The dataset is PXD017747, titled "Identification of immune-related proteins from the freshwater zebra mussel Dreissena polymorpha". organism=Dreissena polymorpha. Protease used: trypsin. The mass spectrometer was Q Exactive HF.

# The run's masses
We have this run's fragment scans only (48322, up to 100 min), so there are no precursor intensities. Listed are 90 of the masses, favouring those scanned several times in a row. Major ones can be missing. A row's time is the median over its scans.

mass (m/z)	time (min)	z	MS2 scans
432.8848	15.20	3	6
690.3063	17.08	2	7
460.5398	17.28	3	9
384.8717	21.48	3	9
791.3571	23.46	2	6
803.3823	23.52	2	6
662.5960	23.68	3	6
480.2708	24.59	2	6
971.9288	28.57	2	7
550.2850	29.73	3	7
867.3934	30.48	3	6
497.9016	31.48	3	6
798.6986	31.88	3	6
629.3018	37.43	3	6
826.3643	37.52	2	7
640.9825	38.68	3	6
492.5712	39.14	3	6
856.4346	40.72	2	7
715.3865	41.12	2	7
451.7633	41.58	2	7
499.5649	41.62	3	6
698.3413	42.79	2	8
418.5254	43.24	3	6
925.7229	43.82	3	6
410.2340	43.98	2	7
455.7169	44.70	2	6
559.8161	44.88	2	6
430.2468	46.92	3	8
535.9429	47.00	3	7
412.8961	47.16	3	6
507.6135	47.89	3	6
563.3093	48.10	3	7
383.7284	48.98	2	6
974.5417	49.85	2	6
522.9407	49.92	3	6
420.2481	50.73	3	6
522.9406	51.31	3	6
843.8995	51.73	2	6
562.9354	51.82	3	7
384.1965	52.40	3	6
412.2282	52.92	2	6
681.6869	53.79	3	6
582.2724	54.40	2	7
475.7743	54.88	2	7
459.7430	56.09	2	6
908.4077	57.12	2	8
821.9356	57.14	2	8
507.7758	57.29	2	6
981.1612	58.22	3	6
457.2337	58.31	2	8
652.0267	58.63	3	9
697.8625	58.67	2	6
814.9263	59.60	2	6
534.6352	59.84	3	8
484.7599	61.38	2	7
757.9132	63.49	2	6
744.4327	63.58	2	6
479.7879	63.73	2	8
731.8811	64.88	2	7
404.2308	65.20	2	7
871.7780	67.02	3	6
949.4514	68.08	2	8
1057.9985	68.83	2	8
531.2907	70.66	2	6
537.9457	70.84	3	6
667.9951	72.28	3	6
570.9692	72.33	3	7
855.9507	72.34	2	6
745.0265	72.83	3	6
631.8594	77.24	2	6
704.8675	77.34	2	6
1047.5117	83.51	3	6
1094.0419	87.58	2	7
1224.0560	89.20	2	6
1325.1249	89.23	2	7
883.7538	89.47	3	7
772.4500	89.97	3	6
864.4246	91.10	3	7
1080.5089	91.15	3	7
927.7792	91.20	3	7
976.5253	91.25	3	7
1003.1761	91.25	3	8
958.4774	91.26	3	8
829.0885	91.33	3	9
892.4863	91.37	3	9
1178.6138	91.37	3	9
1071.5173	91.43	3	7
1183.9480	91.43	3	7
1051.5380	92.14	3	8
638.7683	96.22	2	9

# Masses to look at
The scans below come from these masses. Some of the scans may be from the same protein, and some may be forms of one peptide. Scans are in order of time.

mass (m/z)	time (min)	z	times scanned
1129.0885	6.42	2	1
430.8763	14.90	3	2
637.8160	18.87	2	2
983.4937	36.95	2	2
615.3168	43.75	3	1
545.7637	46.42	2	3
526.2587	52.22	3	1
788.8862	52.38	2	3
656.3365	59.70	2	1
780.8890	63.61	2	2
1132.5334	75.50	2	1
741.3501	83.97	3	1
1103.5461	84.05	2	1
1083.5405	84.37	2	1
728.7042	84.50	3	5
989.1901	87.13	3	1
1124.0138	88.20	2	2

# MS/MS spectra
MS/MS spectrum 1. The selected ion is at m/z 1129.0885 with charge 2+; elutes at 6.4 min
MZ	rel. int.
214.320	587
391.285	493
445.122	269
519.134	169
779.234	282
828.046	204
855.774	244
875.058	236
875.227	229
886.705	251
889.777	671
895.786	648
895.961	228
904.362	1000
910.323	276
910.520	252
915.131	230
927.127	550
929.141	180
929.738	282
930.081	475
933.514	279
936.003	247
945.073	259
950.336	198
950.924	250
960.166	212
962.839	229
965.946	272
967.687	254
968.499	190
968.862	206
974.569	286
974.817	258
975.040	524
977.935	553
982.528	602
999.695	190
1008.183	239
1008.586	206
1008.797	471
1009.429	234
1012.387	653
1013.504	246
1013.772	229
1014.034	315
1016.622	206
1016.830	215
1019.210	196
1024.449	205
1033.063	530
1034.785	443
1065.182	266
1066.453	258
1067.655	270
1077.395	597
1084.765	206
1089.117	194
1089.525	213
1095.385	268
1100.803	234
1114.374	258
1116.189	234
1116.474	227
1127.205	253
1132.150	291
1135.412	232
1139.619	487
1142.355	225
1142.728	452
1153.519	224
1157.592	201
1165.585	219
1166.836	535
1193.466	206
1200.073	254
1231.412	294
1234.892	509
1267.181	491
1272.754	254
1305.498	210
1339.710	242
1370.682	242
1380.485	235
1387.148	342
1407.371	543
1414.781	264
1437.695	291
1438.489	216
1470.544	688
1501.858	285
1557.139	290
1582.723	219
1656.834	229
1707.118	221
Peptide call: unassigned

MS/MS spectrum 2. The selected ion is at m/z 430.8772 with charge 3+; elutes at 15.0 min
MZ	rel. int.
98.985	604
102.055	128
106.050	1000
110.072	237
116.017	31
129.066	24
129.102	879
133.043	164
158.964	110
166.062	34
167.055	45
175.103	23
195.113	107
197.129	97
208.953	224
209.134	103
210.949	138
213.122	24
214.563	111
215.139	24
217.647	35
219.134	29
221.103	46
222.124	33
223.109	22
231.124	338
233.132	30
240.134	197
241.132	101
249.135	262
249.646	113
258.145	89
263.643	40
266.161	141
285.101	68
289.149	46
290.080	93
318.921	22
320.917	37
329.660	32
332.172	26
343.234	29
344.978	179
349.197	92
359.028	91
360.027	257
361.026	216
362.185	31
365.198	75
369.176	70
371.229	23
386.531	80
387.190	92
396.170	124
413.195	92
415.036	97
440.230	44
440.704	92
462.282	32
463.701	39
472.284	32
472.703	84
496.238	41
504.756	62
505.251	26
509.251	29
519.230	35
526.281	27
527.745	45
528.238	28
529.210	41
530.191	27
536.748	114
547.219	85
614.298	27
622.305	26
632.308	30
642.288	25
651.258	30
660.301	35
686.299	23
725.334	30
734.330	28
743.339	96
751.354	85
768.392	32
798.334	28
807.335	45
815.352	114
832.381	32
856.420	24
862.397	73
Peptide call: KHM(+15.99)LC(+57.02)EKEIS [0.99]
Peaks accounted for: y1 +S 106.05, y2 +I 219.13, b2 +KH 266.16, b3 +M(+15.99) 413.20, b4 +L 526.28, b4^2 263.64, b6 +C(+57.02)E 815.35, b8^2 +KE 536.75, b2-NH3 249.14, b3-CH4SO 349.20, b3-NH3 396.17, b4-CH4SO 462.28, b4-NH3 509.25, b6-CH4SO 751.35, b6-NH3 798.33, b8-H2O^2 527.75, b8-NH3^2 528.24, int. KEI 371.23, int. C(+57.02)EKE 547.22, imm E 102.06, imm H 110.07, imm C(cam) 133.04

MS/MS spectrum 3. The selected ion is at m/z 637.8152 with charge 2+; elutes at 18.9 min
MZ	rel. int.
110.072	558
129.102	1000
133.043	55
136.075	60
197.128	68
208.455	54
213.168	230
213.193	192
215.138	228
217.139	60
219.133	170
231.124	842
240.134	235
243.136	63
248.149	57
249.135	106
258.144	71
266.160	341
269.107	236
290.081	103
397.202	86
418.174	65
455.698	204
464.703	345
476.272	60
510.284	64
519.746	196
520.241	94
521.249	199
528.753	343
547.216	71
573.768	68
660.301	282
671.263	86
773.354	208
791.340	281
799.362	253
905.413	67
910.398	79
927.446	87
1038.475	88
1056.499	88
Compared with scan 2, the neutral mass is about 15.99 Da lighter. Shared peaks include scan 2's b2 and y2. Shifted by that mass, divided by the ion's charge: that scan's b3 to 397.20, b4 to 510.28, b6 to 799.36, b8^2 to 528.75.
Peptide call: KHMLC(+57.02)EKEIS [0.99]
Peaks accounted for: y2 +IS 219.13, y4 +KE 476.27, y9^2 573.77, b2 +KH 266.16, b3 +M 397.20, b4 +L 510.28, b6 +C(+57.02)E 799.36, b7 +K 927.45, b8 +E 1056.50, b8^2 528.75, b2-H2O 248.15, b2-NH3 249.14, b8-H2O 1038.48, b8-H2O^2 519.75, b8-NH3^2 520.24, int. C(+57.02)EK 418.17, int. C(+57.02)EKE 547.22, imm H 110.07, imm C(cam) 133.04

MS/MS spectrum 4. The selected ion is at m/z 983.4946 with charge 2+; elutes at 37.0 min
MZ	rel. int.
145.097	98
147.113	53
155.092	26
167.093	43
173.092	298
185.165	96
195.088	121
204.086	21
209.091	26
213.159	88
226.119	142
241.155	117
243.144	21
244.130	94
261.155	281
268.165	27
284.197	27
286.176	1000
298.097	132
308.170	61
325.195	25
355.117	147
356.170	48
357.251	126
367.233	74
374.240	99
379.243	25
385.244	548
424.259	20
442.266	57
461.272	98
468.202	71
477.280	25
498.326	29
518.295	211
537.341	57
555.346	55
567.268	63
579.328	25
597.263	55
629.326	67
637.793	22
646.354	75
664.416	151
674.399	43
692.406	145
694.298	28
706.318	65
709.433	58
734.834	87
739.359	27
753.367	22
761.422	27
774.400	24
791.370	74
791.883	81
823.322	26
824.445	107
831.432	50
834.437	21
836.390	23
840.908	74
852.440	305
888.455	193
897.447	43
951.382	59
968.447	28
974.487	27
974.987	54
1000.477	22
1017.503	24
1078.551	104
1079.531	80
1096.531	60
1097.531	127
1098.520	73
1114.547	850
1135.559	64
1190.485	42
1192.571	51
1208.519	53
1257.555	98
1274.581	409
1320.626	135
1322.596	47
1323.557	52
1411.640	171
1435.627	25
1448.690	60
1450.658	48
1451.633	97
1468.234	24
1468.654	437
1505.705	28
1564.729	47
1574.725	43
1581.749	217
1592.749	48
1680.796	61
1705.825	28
Peptide call: TAIVIGHC(+57.02)PEGGQQGSLNK [0.99]
Peaks accounted for: y1 +K 147.11, y2 +N 261.16, y3 +L 374.24, y4 +S 461.27, y5 +G 518.30, y6 +Q 646.35, y7 +Q 774.40, y8 +G 831.43, y9 +G 888.46, y10 +E 1017.50, y11 +P 1114.55, y12 +C(+57.02) 1274.58, y12^2 637.79, y13 +H 1411.64, y13^2 706.32, y14 +G 1468.65, y14^2 734.83, y15 +I 1581.75, y15^2 791.37, y16 +V 1680.80, y16^2 840.91, y17^2 +I 897.45, b2 +TA 173.09, b3 +I 286.18, b4 +V 385.24, b5 +I 498.33, b6 +G 555.35, b7 +H 692.41, b8 +C(+57.02) 852.44, b10 +PE 1078.55, b11 +G 1135.56, b12 +G 1192.57, b13 +Q 1320.63, b14 +Q 1448.69, b15 +G 1505.71, b15^2 753.37, b16 +S 1592.75, b17 +L 1705.83, y2-H2O 243.14, y2-NH3 244.13, y6-NH3 629.33, y10-NH3 1000.48, y11-H2O 1096.53, y11-NH3 1097.53, y12-NH3 1257.56, y14-H2O 1450.66, y14-NH3 1451.63, y15-NH3 1564.73, b3-H2O 268.17, b4-H2O 367.23, b6-H2O 537.34, b7-H2O 674.40, b8-H2O 834.44, b16-H2O 1574.73, a2 145.10, a4 357.25, a7 664.42, a8 824.45, precursor-H2O^2 974.49, precursor-NH3^2 974.99, int. GH-CO 167.09, int. IV-CO 185.17, int. GH 195.09, int. IV 213.16, int. AIV 284.20, int. HC(+57.02) 298.10, int. IGH 308.17, int. GHC(+57.02) 355.12, int. IGHC(+57.02) 468.20, int. PEGGQQ 597.26

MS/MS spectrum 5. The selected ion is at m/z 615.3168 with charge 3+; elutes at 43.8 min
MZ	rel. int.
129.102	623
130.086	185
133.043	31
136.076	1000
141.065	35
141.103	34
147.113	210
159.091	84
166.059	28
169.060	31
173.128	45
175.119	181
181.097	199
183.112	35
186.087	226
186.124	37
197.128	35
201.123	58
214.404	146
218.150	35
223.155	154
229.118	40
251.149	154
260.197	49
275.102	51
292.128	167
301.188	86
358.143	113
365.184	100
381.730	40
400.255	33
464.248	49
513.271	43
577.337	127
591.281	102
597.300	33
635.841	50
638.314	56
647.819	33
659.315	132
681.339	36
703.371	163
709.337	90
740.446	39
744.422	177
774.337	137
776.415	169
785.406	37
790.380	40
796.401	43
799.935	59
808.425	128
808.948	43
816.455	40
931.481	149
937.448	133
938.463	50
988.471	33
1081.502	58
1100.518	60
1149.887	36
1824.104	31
Peptide call: YQFLREEDGKLVM(+15.99)AK via the M+1 peak [0.99]
Peaks accounted for: y1 +K 147.11, y2 +A 218.15, y3 +M(+15.99) 365.18, y4 +V 464.25, y5 +L 577.34, y7^2 +GK 381.73, y13^2 776.42, b2 +YQ 292.13, b8 1081.50, y1-H2O 129.10, y1-NH3 130.09, y2-NH3 201.12, y3-CH4SO 301.19, y4-CH4SO 400.26, b2-NH3 275.10, b11-H2O^2 681.34, imm Y 136.08

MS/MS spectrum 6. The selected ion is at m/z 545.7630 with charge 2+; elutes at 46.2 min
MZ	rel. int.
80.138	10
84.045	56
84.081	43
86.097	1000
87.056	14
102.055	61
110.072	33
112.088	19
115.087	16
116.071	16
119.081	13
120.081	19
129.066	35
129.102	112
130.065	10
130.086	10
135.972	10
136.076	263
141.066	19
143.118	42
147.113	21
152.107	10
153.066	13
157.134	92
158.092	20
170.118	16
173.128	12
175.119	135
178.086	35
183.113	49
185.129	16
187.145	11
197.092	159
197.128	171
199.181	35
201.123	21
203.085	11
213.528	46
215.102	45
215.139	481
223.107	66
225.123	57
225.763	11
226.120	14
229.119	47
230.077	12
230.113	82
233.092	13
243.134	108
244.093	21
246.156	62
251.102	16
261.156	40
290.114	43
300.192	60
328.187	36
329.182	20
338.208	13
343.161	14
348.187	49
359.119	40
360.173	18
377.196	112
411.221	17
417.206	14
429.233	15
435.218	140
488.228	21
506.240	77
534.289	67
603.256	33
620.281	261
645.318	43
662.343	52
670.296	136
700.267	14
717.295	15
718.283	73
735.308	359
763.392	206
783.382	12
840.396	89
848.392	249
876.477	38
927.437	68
Peptide call: ELLDNEMAR [0.99]
Peaks accounted for: y1 +R 175.12, y2 +A 246.16, y3 +M 377.20, y4 +E 506.24, y5 +N 620.28, y6 +D 735.31, y7 +L 848.39, b2 +EL 243.13, y1-NH3 158.09, y3-NH3 360.17, y4-H2O 488.23, y5-NH3 603.26, y6-H2O 717.30, y6-NH3 718.28, b2-H2O 225.12, b3-H2O 338.21, a1 102.06, a2 215.14, int. LD-CO 201.12, int. MA 203.09, int. LD 229.12, int. DN 230.08, int. NE 244.09, int. LDN 343.16, int. DNE 359.12, imm E-H2O 84.05, imm L/I 86.10, imm N 87.06, imm R-NH3 112.09

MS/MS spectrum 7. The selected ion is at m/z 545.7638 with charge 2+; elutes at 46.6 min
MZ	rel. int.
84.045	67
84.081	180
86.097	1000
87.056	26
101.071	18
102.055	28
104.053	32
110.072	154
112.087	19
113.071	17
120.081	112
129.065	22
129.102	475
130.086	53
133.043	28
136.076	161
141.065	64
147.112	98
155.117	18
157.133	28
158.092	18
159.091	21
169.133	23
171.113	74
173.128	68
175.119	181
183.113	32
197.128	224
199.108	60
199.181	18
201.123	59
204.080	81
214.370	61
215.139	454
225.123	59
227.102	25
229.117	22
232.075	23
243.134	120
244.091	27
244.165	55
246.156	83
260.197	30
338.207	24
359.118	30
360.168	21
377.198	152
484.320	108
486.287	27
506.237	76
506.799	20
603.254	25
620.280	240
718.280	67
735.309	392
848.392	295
The same precursor as scan 6 and at about the same time. Recurring here: scan 6's b2, y1, y2, y3, y4, y5, y6 and y7.
Peptide call: ELLDNEMAR [0.99]
Peaks accounted for: y1 +R 175.12, y2 +A 246.16, y3 +M 377.20, y4 +E 506.24, y5 +N 620.28, y6 +D 735.31, y7 +L 848.39, b2 +EL 243.13, y1-NH3 158.09, y3-NH3 360.17, y5-NH3 603.25, y6-NH3 718.28, b2-H2O 225.12, b3-H2O 338.21, a1 102.06, a2 215.14, int. LD-CO 201.12, int. LD 229.12, int. NE 244.09, int. DNE 359.12, imm E-H2O 84.05, imm L/I 86.10, imm N 87.06, imm M 104.05, imm R-NH3 112.09

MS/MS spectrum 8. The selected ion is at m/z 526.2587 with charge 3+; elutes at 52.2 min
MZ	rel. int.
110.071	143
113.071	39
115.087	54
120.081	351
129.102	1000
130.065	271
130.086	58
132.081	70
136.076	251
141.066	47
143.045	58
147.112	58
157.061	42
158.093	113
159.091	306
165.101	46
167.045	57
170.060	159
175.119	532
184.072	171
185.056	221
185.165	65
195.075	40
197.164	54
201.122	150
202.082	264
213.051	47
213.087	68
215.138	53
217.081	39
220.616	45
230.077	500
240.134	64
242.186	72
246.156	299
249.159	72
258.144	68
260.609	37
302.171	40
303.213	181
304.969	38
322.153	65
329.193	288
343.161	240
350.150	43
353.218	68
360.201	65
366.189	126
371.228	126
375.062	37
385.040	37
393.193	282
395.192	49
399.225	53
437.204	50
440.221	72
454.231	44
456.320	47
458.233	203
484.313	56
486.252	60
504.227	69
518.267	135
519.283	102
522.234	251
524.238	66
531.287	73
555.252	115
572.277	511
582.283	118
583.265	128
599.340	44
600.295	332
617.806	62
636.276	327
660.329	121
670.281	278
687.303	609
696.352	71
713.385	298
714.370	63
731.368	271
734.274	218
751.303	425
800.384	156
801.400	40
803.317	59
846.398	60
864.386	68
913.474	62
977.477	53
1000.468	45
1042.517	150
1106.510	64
Against scan 7, this peptide measures about 486.24 Da heavier. The peaks in common include scan 7's y1 and y2. Shifted by that mass: that scan's y5 to 1106.51 (y9 here).
Peptide call: NDIKELLDNEM(+15.99)AR [0.99]
Peaks accounted for: y1 +R 175.12, y2 +A 246.16, y3 +M(+15.99) 393.19, y4 +E 522.23, y5 +N 636.28, y6 +D 751.30, y7 +L 864.39, y8 +L 977.48, y9 +E 1106.51, y10^2 +K 617.81, b2 +ND 230.08, b3 +I 343.16, b5 +KE 600.30, b6 +L 713.39, y1-NH3 158.09, y3-CH4SO 329.19, y4-CH4SO 458.23, y4-H2O 504.23, y5-CH4SO 572.28, y6-CH4SO 687.30, y6-NH3 734.27, y7-CH4SO 800.38, y8-CH4SO 913.47, y9-CH4SO 1042.52, b2-NH3 213.05, b4-NH3 454.23, b5-H2O 582.28, b5-NH3 583.27, b6-NH3 696.35, a2 202.08, int. IKE-H2O 353.22, int. IKE 371.23, int. IKEL 484.31, int. DIKE 486.25

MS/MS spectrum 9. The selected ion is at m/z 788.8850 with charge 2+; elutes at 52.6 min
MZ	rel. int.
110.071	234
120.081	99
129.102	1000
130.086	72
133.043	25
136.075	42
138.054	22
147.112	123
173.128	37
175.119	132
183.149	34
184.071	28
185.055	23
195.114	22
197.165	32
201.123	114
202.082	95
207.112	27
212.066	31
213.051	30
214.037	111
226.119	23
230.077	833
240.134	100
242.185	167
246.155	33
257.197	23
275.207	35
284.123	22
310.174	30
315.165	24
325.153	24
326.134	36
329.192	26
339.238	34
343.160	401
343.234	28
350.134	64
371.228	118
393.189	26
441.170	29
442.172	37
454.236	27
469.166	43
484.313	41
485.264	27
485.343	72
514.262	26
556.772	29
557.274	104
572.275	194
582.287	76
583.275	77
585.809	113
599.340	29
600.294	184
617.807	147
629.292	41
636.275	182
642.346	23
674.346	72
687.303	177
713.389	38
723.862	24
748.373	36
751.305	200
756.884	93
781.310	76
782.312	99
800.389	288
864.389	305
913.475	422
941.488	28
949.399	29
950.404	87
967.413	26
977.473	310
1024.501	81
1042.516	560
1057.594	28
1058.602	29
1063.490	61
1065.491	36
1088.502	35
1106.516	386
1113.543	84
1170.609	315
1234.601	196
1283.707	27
The same neutral mass as scan 8, in a different charge state and at about the same time. The peaks in common include scan 8's y2, y3, y5, y6, y7, y8, y9 and y10^2.
Peptide call: NDIKELLDNEM(+15.99)AR [0.99]
Peaks accounted for: y1 +R 175.12, y2 +A 246.16, y3 +M(+15.99) 393.19, y5 +NE 636.28, y6 +D 751.31, y7 +L 864.39, y8 +L 977.47, y9 +E 1106.52, y10 +K 1234.60, y10^2 617.81, y11^2 +I 674.35, b2 +ND 230.08, b3 +I 343.16, b5 +KE 600.29, b6 +L 713.39, b8 +LD 941.49, y3-CH4SO 329.19, y5-CH4SO 572.28, y6-CH4SO 687.30, y7-CH4SO 800.39, y8-CH4SO 913.48, y9-CH4SO 1042.52, y9-H2O 1088.50, y10-CH4SO 1170.61, y10-CH4SO^2 585.81, y11-CH4SO^2 642.35, b2-H2O 212.07, b2-NH3 213.05, b3-H2O 325.15, b3-NH3 326.13, b4-NH3 454.24, b5-H2O 582.29, b5-NH3 583.28, a2 202.08, a3 315.17, precursor-CH4SO^2 756.88, int. IKE 371.23, int. IKEL 484.31

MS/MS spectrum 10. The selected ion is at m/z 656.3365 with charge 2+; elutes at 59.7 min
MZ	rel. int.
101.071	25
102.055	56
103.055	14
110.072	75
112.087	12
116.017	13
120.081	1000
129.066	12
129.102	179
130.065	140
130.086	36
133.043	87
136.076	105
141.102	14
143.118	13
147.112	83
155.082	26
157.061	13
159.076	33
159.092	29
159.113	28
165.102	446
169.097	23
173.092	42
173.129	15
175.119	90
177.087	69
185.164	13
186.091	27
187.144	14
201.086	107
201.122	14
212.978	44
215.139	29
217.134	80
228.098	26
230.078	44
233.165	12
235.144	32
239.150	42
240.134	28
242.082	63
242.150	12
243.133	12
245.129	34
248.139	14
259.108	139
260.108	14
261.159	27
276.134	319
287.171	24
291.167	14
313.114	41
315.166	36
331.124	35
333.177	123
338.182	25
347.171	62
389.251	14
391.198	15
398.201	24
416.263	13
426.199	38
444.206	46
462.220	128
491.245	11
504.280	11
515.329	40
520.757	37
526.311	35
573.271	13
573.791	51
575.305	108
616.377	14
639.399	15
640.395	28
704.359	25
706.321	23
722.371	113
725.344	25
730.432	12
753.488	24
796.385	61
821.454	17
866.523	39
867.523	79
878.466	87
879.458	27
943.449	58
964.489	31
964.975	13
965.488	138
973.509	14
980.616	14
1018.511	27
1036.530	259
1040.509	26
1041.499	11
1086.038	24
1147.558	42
Peptide call: FQASGVFLEGEK [0.90]
Peaks accounted for: y1 +K 147.11, y3 +GE 333.18, y4 +E 462.22, y5 +L 575.31, y6 +F 722.37, y8 +GV 878.47, y9 +S 965.49, b2 +FQ 276.13, b3 +A 347.17, y1-H2O 129.10, y1-NH3 130.09, y3-H2O 315.17, y4-H2O 444.21, y6-H2O 704.36, y11-H2O^2 573.79, b2-NH3 259.11, b6-NH3 573.27, b10-H2O 1018.51, b11-H2O 1147.56, a2 248.14, int. AS 159.08, int. LE-CO 215.14, int. FL-CO 233.17, int. LE 243.13, int. FL 261.16, int. SGVF 391.20, imm Q 101.07, imm E 102.06, imm F 120.08
Probable co-eluting peptide: DNTINLIHTLR, charge 2, m/z 655.37; its peaks: y1 175.12, b2 230.08, b3 331.12, y3 389.25, y4 526.31, y7 866.52

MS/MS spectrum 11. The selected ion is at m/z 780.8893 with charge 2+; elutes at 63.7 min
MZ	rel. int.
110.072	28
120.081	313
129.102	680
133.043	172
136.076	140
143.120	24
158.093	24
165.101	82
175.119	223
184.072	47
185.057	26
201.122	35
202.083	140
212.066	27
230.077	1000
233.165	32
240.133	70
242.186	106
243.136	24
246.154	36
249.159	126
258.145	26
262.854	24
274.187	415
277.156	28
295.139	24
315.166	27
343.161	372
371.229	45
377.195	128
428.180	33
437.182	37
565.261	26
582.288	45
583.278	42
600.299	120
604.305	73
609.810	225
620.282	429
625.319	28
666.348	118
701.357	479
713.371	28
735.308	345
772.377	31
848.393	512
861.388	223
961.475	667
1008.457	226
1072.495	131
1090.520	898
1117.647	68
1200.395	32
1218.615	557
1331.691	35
Relative to scan 8, this peptide measures about 15.99 Da lighter. The peaks in common include scan 8's b2, b3, b5, y1 and y2. Shifted by that mass: that scan's y3 to 377.20, y5 to 620.28, y6 to 735.31, y7 to 848.39, y8 to 961.48.
Peptide call: NDIKELLDNEMAR [0.99]
Peaks accounted for: y1 +R 175.12, y2 +A 246.15, y3 +M 377.20, y5 +NE 620.28, y6 +D 735.31, y7 +L 848.39, y8 +L 961.48, y9 +E 1090.52, y10 +K 1218.62, y10^2 609.81, y11 +I 1331.69, y11^2 666.35, b2 +ND 230.08, b3 +I 343.16, b5 +KE 600.30, y1-NH3 158.09, b2-H2O 212.07, b5-H2O 582.29, a2 202.08, a3 315.17, precursor-NH3^2 772.38, int. KE-H2O 240.13, int. IK 242.19, int. KE 258.15, int. IKE 371.23

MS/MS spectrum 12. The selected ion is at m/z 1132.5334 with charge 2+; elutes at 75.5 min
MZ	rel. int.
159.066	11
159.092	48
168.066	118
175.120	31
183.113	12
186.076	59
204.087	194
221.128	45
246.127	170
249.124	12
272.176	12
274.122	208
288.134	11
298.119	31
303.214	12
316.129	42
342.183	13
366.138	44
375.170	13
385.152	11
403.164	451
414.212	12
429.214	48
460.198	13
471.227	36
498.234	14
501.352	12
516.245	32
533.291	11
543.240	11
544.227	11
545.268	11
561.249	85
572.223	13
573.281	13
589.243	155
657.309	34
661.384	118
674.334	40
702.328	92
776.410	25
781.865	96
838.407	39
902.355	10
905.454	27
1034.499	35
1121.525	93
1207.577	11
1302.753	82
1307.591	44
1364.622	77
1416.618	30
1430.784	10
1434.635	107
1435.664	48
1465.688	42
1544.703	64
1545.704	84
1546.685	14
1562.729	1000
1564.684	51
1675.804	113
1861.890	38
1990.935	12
Peptide call: C(+57.02)LEWLPTGWSEEDC(+57.02)VVRK [0.99]
Peaks accounted for: y2 +RK 303.21, y4 +VV 501.35, y5 +C(+57.02) 661.38, y6 +D 776.41, y7 +E 905.45, y8 +E 1034.50, y9 +S 1121.53, y10 +W 1307.59, y11 +G 1364.62, y12 +T 1465.69, y13 +P 1562.73, y13^2 781.87, y14 +L 1675.80, y14^2 838.41, y15 +W 1861.89, y16 +E 1990.94, b2 +C(+57.02)L 274.12, b3 +E 403.16, b4 +W 589.24, b5 +L 702.33, y13-H2O 1544.70, y13-NH3 1545.70, b3-H2O 385.15, a2 246.13, a3 375.17, a4 561.25, a5 674.33, int. EW-CO 288.13, int. EW-H2O 298.12, int. EW 316.13, int. LEW 429.21, imm W 159.09

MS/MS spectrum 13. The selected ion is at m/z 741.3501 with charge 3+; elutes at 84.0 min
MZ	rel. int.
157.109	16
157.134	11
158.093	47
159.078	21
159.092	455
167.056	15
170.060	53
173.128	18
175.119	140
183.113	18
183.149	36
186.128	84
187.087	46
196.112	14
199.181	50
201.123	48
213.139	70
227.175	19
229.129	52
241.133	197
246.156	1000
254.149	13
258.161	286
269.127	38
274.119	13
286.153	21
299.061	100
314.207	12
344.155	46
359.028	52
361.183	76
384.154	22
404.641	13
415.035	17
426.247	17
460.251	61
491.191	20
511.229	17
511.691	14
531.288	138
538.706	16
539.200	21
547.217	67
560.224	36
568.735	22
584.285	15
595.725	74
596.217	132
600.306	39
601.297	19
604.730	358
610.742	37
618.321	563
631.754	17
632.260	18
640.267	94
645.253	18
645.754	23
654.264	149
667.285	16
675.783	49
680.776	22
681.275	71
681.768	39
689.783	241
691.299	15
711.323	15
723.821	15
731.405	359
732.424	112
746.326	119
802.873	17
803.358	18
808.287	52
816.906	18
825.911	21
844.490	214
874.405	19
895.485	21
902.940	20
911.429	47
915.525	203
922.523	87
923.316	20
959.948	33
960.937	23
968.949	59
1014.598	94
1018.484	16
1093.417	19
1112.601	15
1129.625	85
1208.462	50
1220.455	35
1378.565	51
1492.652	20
Peptide call: WVDGNPISADDVALLSAVDAR and a calcium ion in place of two protons (+37.947 Da), position not fixed by the fragments [0.90]
Peaks accounted for: y1 +R 175.12, y2 +A 246.16, y3 +D 361.18, y4 +V 460.25, y5 +A 531.29, y6 +S 618.32, y7 +L 731.41, y8 +L 844.49, y9 +A 915.53, y10 +V 1014.60, y11 +D 1129.63, y16^2 825.91, y18^2 +GN 911.43, y19^2 +D 968.95, y20^2 +V 1018.48, b2 +WV 286.15, b10 1093.42, b11 +D 1208.46, b13 +VA 1378.57, y1-H2O 157.11, y1-NH3 158.09, y2-NH3 229.13, y3-NH3 344.16, y6-H2O 600.31, y6-NH3 601.30, y11-NH3 1112.60, y16-H2O^2 816.91, y17-NH3^2 874.41, y19-H2O^2 959.95, a2 258.16, int. SA 159.08, int. IS-CO 173.13, int. IS-H2O 183.11, int. LL-CO 199.18, int. IS 201.12, int. LL 227.18, int. GNP 269.13, int. LLS 314.21, int. DGNP 384.15, imm W 159.09

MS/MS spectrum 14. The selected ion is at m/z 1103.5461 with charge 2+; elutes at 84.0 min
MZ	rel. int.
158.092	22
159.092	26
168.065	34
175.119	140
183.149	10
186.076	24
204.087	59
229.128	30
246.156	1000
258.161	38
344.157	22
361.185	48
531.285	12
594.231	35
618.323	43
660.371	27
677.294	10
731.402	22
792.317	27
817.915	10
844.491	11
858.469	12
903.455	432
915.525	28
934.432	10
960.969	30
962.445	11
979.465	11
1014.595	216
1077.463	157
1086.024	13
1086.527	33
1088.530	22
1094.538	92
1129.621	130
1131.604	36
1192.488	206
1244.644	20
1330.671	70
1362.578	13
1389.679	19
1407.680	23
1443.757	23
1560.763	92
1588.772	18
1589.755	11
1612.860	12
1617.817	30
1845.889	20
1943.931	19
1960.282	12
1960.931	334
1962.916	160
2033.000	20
Relative to scan 13, this peptide measures about 15.95 Da lighter. Recurring here: that scan's y3, y5, y6, y7, y8, y9, y10 and y11. Moved by the same mass, divided by the ion's charge: that scan's b10 to 1077.46, b11 to 1192.49, y19^2 to 960.97.
Peptide call: WVDGNPISADDVALLSAVDAR plus a sodium ion in place of a proton (+21.982 Da), site not determined [0.90]
Peaks accounted for: y1 +R 175.12, y2 +A 246.16, y3 +D 361.19, y5 +AV 531.29, y6 +S 618.32, y7 +L 731.40, y8 +L 844.49, y9 +A 915.53, y10 +V 1014.60, y11 +D 1129.62, y12 +D 1244.64, y16 1612.86, y19^2 +D(+21.98)GN 960.97, b5 594.23, b9 962.45, b10 +D 1077.46, b11 +D 1192.49, b13 +VA 1362.58, b15 +LL 1588.77, b18 +SAV 1845.89, b19 +D 1960.93, y1-NH3 158.09, y2-NH3 229.13, y3-NH3 344.16, b19-NH3 1943.93, a2 258.16, a15 1560.76, precursor-H2O^2 1094.54, imm W 159.09

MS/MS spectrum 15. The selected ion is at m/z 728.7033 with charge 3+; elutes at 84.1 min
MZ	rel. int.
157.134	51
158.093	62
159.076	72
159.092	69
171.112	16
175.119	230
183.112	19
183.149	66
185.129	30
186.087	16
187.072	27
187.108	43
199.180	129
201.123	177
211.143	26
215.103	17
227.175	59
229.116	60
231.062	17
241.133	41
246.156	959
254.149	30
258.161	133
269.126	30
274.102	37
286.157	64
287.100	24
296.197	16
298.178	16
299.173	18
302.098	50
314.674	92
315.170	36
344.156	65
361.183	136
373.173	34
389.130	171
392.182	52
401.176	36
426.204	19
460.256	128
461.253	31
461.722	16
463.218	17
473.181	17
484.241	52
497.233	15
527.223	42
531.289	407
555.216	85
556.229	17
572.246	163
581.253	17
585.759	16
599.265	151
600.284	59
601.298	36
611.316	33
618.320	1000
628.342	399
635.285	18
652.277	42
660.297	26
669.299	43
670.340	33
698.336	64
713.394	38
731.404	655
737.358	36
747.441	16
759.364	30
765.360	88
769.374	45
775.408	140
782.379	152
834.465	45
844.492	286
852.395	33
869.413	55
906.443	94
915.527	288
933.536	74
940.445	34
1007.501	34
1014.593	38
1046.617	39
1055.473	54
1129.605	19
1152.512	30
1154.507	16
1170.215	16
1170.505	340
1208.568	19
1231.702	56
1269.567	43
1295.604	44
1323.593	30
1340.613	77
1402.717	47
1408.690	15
Relative to scan 14, the neutral mass is about 21.99 Da lighter. The peaks in common include that scan's y2, y3, y5, y6, y7, y8, y9 and y10. Moved by the same mass: that scan's b5 to 572.25, b9 to 940.45, b10 to 1055.47, b11 to 1170.51, b13 to 1340.61.
Peptide call: WVDGNPISADDVALLSAVDAR [0.99]
Peaks accounted for: y1 +R 175.12, y2 +A 246.16, y3 +D 361.18, y4 +V 460.26, y5 +A 531.29, y6 +S 618.32, y7 +L 731.40, y8 +L 844.49, y9 +A 915.53, y10 +V 1014.59, y14 1402.72, b2 +WV 286.16, b3 +D 401.18, b5 +GN 572.25, b6 +P 669.30, b7 +I 782.38, b8 +S 869.41, b9 +A 940.45, b10 +D 1055.47, b11 +D 1170.51, b12 +V 1269.57, b13 +A 1340.61, y1-NH3 158.09, y3-NH3 344.16, y6-NH3 601.30, y7-H2O 713.39, b5-NH3 555.22, b6-NH3 652.28, b7-NH3 765.36, b8-NH3 852.40, b13-NH3 1323.59, a2 258.16, int. AL-CO 157.13, int. SA 159.08, int. VA 171.11, int. IS-H2O 183.11, int. PI-CO 183.15, int. AL 185.13, int. AD 187.07, int. VD-CO 187.11, int. LL-CO 199.18, int. IS 201.12, int. PI 211.14, int. VD 215.10, int. LL 227.18, int. DD 231.06, int. GNP 269.13, int. SAD 274.10, int. DGN 287.10, int. PIS 298.18, int. ADD 302.10, int. SAVD 373.17, int. SADD 389.13, int. PISAD 484.24, int. PISADD 599.27, imm W 159.09
Probable co-eluting peptide: DLYANTVLSGGSTMFPGIADR, charge 3, m/z 729.03; its peaks: b2 229.12, b3 392.18, b4 463.22, y6 628.34, y7 775.41, y8 906.44, y9 1007.50, y12 1208.57, y13 1295.60, y14 1408.69

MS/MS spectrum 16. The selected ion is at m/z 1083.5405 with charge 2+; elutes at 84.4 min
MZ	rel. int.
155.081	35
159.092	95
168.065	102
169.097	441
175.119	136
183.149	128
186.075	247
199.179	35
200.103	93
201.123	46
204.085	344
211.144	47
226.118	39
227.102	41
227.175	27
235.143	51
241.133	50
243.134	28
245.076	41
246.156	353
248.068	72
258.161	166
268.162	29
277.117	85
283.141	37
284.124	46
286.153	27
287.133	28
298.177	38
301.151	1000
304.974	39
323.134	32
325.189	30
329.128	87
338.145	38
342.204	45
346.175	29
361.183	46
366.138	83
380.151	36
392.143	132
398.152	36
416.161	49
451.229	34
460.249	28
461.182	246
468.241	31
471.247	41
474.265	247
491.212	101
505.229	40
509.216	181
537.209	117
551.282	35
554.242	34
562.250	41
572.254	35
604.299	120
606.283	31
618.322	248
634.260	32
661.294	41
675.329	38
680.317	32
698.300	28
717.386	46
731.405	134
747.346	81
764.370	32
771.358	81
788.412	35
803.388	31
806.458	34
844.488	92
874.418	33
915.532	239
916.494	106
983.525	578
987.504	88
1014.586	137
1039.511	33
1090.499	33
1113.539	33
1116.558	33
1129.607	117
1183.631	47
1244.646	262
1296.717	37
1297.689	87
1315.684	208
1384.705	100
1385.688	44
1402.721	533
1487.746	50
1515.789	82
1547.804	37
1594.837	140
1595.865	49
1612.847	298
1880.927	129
Relative to scan 15, the neutral mass is about 18.02 Da lighter. Shared peaks include that scan's y3, y4, y6, y7, y8, y9, y10 and y14. Moved by the same mass: scan 15's b7 to 764.37.
Peptide call: WVD(-18.01)GNPISADDVALLSAVDAR [0.90]
Peaks accounted for: y1 +R 175.12, y2 +A 246.16, y3 +D 361.18, y4 +V 460.25, y6 +SA 618.32, y7 +L 731.41, y8 +L 844.49, y9 +A 915.53, y10 +V 1014.59, y11 +D 1129.61, y12 +D 1244.65, y13 +A 1315.68, y14 +S 1402.72, y15 +I 1515.79, y16 +P 1612.85, y19 +D(-18.01)GN 1880.93, b2 +WV 286.15, b5 +D(-18.01)GN 554.24, b7 +PI 764.37, y13-H2O 1297.69, y14-H2O 1384.71, y14-NH3 1385.69, y16-H2O 1594.84, b5-NH3 537.21, b6-NH3 634.26, b7-NH3 747.35, a2 258.16, int. PIS 298.18, int. NPI 325.19, int. D(-18.01)GNP 366.14, imm W 159.09

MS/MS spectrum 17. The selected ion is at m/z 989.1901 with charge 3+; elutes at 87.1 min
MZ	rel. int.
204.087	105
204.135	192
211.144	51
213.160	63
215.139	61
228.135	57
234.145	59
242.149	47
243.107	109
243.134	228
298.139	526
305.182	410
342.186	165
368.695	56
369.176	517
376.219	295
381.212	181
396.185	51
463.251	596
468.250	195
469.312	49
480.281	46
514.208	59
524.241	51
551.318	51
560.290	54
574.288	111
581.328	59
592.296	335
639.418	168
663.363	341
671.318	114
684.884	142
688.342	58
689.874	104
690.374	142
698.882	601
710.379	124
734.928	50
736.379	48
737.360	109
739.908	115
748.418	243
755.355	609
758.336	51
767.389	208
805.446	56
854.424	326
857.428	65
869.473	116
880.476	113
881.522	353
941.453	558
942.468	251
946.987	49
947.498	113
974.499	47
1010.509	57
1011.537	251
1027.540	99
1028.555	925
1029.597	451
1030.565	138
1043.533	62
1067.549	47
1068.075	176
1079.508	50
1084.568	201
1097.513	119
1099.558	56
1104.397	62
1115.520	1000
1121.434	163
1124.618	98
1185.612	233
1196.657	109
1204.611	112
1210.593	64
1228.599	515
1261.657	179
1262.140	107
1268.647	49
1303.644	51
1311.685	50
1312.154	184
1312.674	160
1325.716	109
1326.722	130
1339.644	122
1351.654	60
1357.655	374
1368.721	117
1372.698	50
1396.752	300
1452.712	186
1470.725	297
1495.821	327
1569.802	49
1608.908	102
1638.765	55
Peptide call: KLVQGLGGQFPAEAVLELSSSVYESATGK [0.75]
Peaks accounted for: y2 +GK 204.14, y3 +T 305.18, y4 +A 376.22, y5 +S 463.25, y6 +E 592.30, y7 +Y 755.36, y8 +V 854.42, y9 +S 941.45, y11 +SS 1115.52, y12 +L 1228.60, y13 +E 1357.66, y14 +L 1470.73, y15 +V 1569.80, b4 469.31, b6 +GL 639.42, b9 +GGQ 881.52, b13 1325.72, b13^2 663.36, b14 +A 1396.75, b14^2 698.88, b15 +V 1495.82, b15^2 748.42, b16 +L 1608.91, b17^2 +E 869.47, y6-H2O 574.29, y7-H2O^2 369.18, y11-H2O 1097.51, y12-H2O 1210.59, y13-H2O 1339.64, y14-H2O 1452.71, b14-H2O^2 689.87, b14-NH3^2 690.37, b15-NH3^2 739.91, b27-H2O^2 1372.70, int. LV 213.16, int. LE-CO 215.14, int. VQ 228.14, int. GGQ 243.11, int. LE 243.13, int. PAE 298.14, int. PAEAVL 581.33, b13 M+1 1326.72

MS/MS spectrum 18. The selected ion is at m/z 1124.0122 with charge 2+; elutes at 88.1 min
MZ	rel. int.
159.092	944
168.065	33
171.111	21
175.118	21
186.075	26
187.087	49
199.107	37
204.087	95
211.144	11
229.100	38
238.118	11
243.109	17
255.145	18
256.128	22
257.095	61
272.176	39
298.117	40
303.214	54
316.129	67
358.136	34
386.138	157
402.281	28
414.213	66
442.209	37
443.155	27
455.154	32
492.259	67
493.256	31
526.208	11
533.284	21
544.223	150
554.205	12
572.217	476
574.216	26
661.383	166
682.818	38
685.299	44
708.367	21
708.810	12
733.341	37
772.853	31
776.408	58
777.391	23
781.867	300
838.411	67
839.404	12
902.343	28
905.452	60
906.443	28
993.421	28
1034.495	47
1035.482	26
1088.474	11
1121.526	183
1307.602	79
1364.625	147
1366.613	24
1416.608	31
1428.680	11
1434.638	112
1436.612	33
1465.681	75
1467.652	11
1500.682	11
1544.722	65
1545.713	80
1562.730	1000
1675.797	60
Relative to scan 12, this peptide measures about 17.04 Da lighter. Recurring here: that scan's y9, y10, y11, y12, y13, y13^2, y14 and y14^2. Moved by the same mass: scan 12's b5 to 685.30.
Peptide call: C(+39.99)LEWLPTGWSEEDC(+57.02)VVRK [0.75]
Peaks accounted for: y2 +RK 303.21, y3 +V 402.28, y5 +C(+57.02)V 661.38, y6 +D 776.41, y7 +E 905.45, y8 +E 1034.50, y9 +S 1121.53, y10 +W 1307.60, y11 +G 1364.63, y11^2 682.82, y12 +T 1465.68, y12^2 733.34, y13 +P 1562.73, y13^2 781.87, y14 +L 1675.80, y14^2 838.41, b2 +C(+39.99)L 257.10, b3 +E 386.14, b4 +W 572.22, b5 +L 685.30, y13-H2O 1544.72, y13-NH3 1545.71, b4-H2O 554.21, a2 229.10, a4 544.22, int. PT-CO 171.11, int. PT 199.11, int. LP 211.14, int. PTG-H2O 238.12, int. PTG 256.13, int. EW-H2O 298.12, int. EW 316.13, int. PTGW 442.21, imm W 159.09

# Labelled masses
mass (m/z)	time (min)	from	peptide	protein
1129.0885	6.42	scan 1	unknown	-
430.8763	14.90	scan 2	KHM(+15.99)LC(+57.02)EKEIS	C-type lectin domain-containing protein (A0A9D4GPR0)
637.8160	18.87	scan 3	KHMLC(+57.02)EKEIS	C-type lectin domain-containing protein (A0A9D4GPR0)
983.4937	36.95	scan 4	TAIVIGHC(+57.02)PEGGQQGSLNK	Profilin (A0A9D4I3M4)
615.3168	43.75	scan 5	YQFLREEDGKLVM(+15.99)AK via the M+1 peak	Profilin (A0A9D4I3M4)
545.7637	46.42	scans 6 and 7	ELLDNEMAR	C-type lectin domain-containing protein (A0A9D4GPR0)
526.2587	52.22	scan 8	NDIKELLDNEM(+15.99)AR	C-type lectin domain-containing protein (A0A9D4GPR0)
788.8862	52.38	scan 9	NDIKELLDNEM(+15.99)AR	C-type lectin domain-containing protein (A0A9D4GPR0)
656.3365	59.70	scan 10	FQASGVFLEGEK	Profilin (A0A9D4I3M4)
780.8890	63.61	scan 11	NDIKELLDNEMAR	C-type lectin domain-containing protein (A0A9D4GPR0)
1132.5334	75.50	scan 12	C(+57.02)LEWLPTGWSEEDC(+57.02)VVRK	C-type lectin domain-containing protein (A0A9D4GPR0)
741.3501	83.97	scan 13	WVDGNPISADDVALLSAVDAR + a calcium ion in place of two protons (+37.947 Da) (site open)	C-type lectin domain-containing protein (A0A9D4GPR0)
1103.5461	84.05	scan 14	WVDGNPISADDVALLSAVDAR plus a sodium ion in place of a proton (+21.982 Da), site not determined	C-type lectin domain-containing protein (A0A9D4GPR0)
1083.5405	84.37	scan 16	WVD(-18.01)GNPISADDVALLSAVDAR	C-type lectin domain-containing protein (A0A9D4GPR0)
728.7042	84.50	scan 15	WVDGNPISADDVALLSAVDAR	C-type lectin domain-containing protein (A0A9D4GPR0)
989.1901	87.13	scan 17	KLVQGLGGQFPAEAVLELSSSVYESATGK (uncertain)	-
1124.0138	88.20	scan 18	C(+39.99)LEWLPTGWSEEDC(+57.02)VVRK (uncertain)	C-type lectin domain-containing protein (A0A9D4GPR0), if the peptide is right

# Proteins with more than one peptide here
- Scans 2, 3, 6, 7, 8, 9, 11, 12, 13, 14, 15 and 16: 5 peptides of C-type lectin domain-containing protein (DPMN_120868, A0A9D4GPR0). These scans cover residues 129-141, 166-186 and 192-218 of its 218 residues. Scan 18 may belong here too.
- Scans 4, 5 and 10: 3 peptides of Profilin (DPMN_048050, A0A9D4I3M4). These scans cover residues 63-89 and 103-121 of its 135 residues.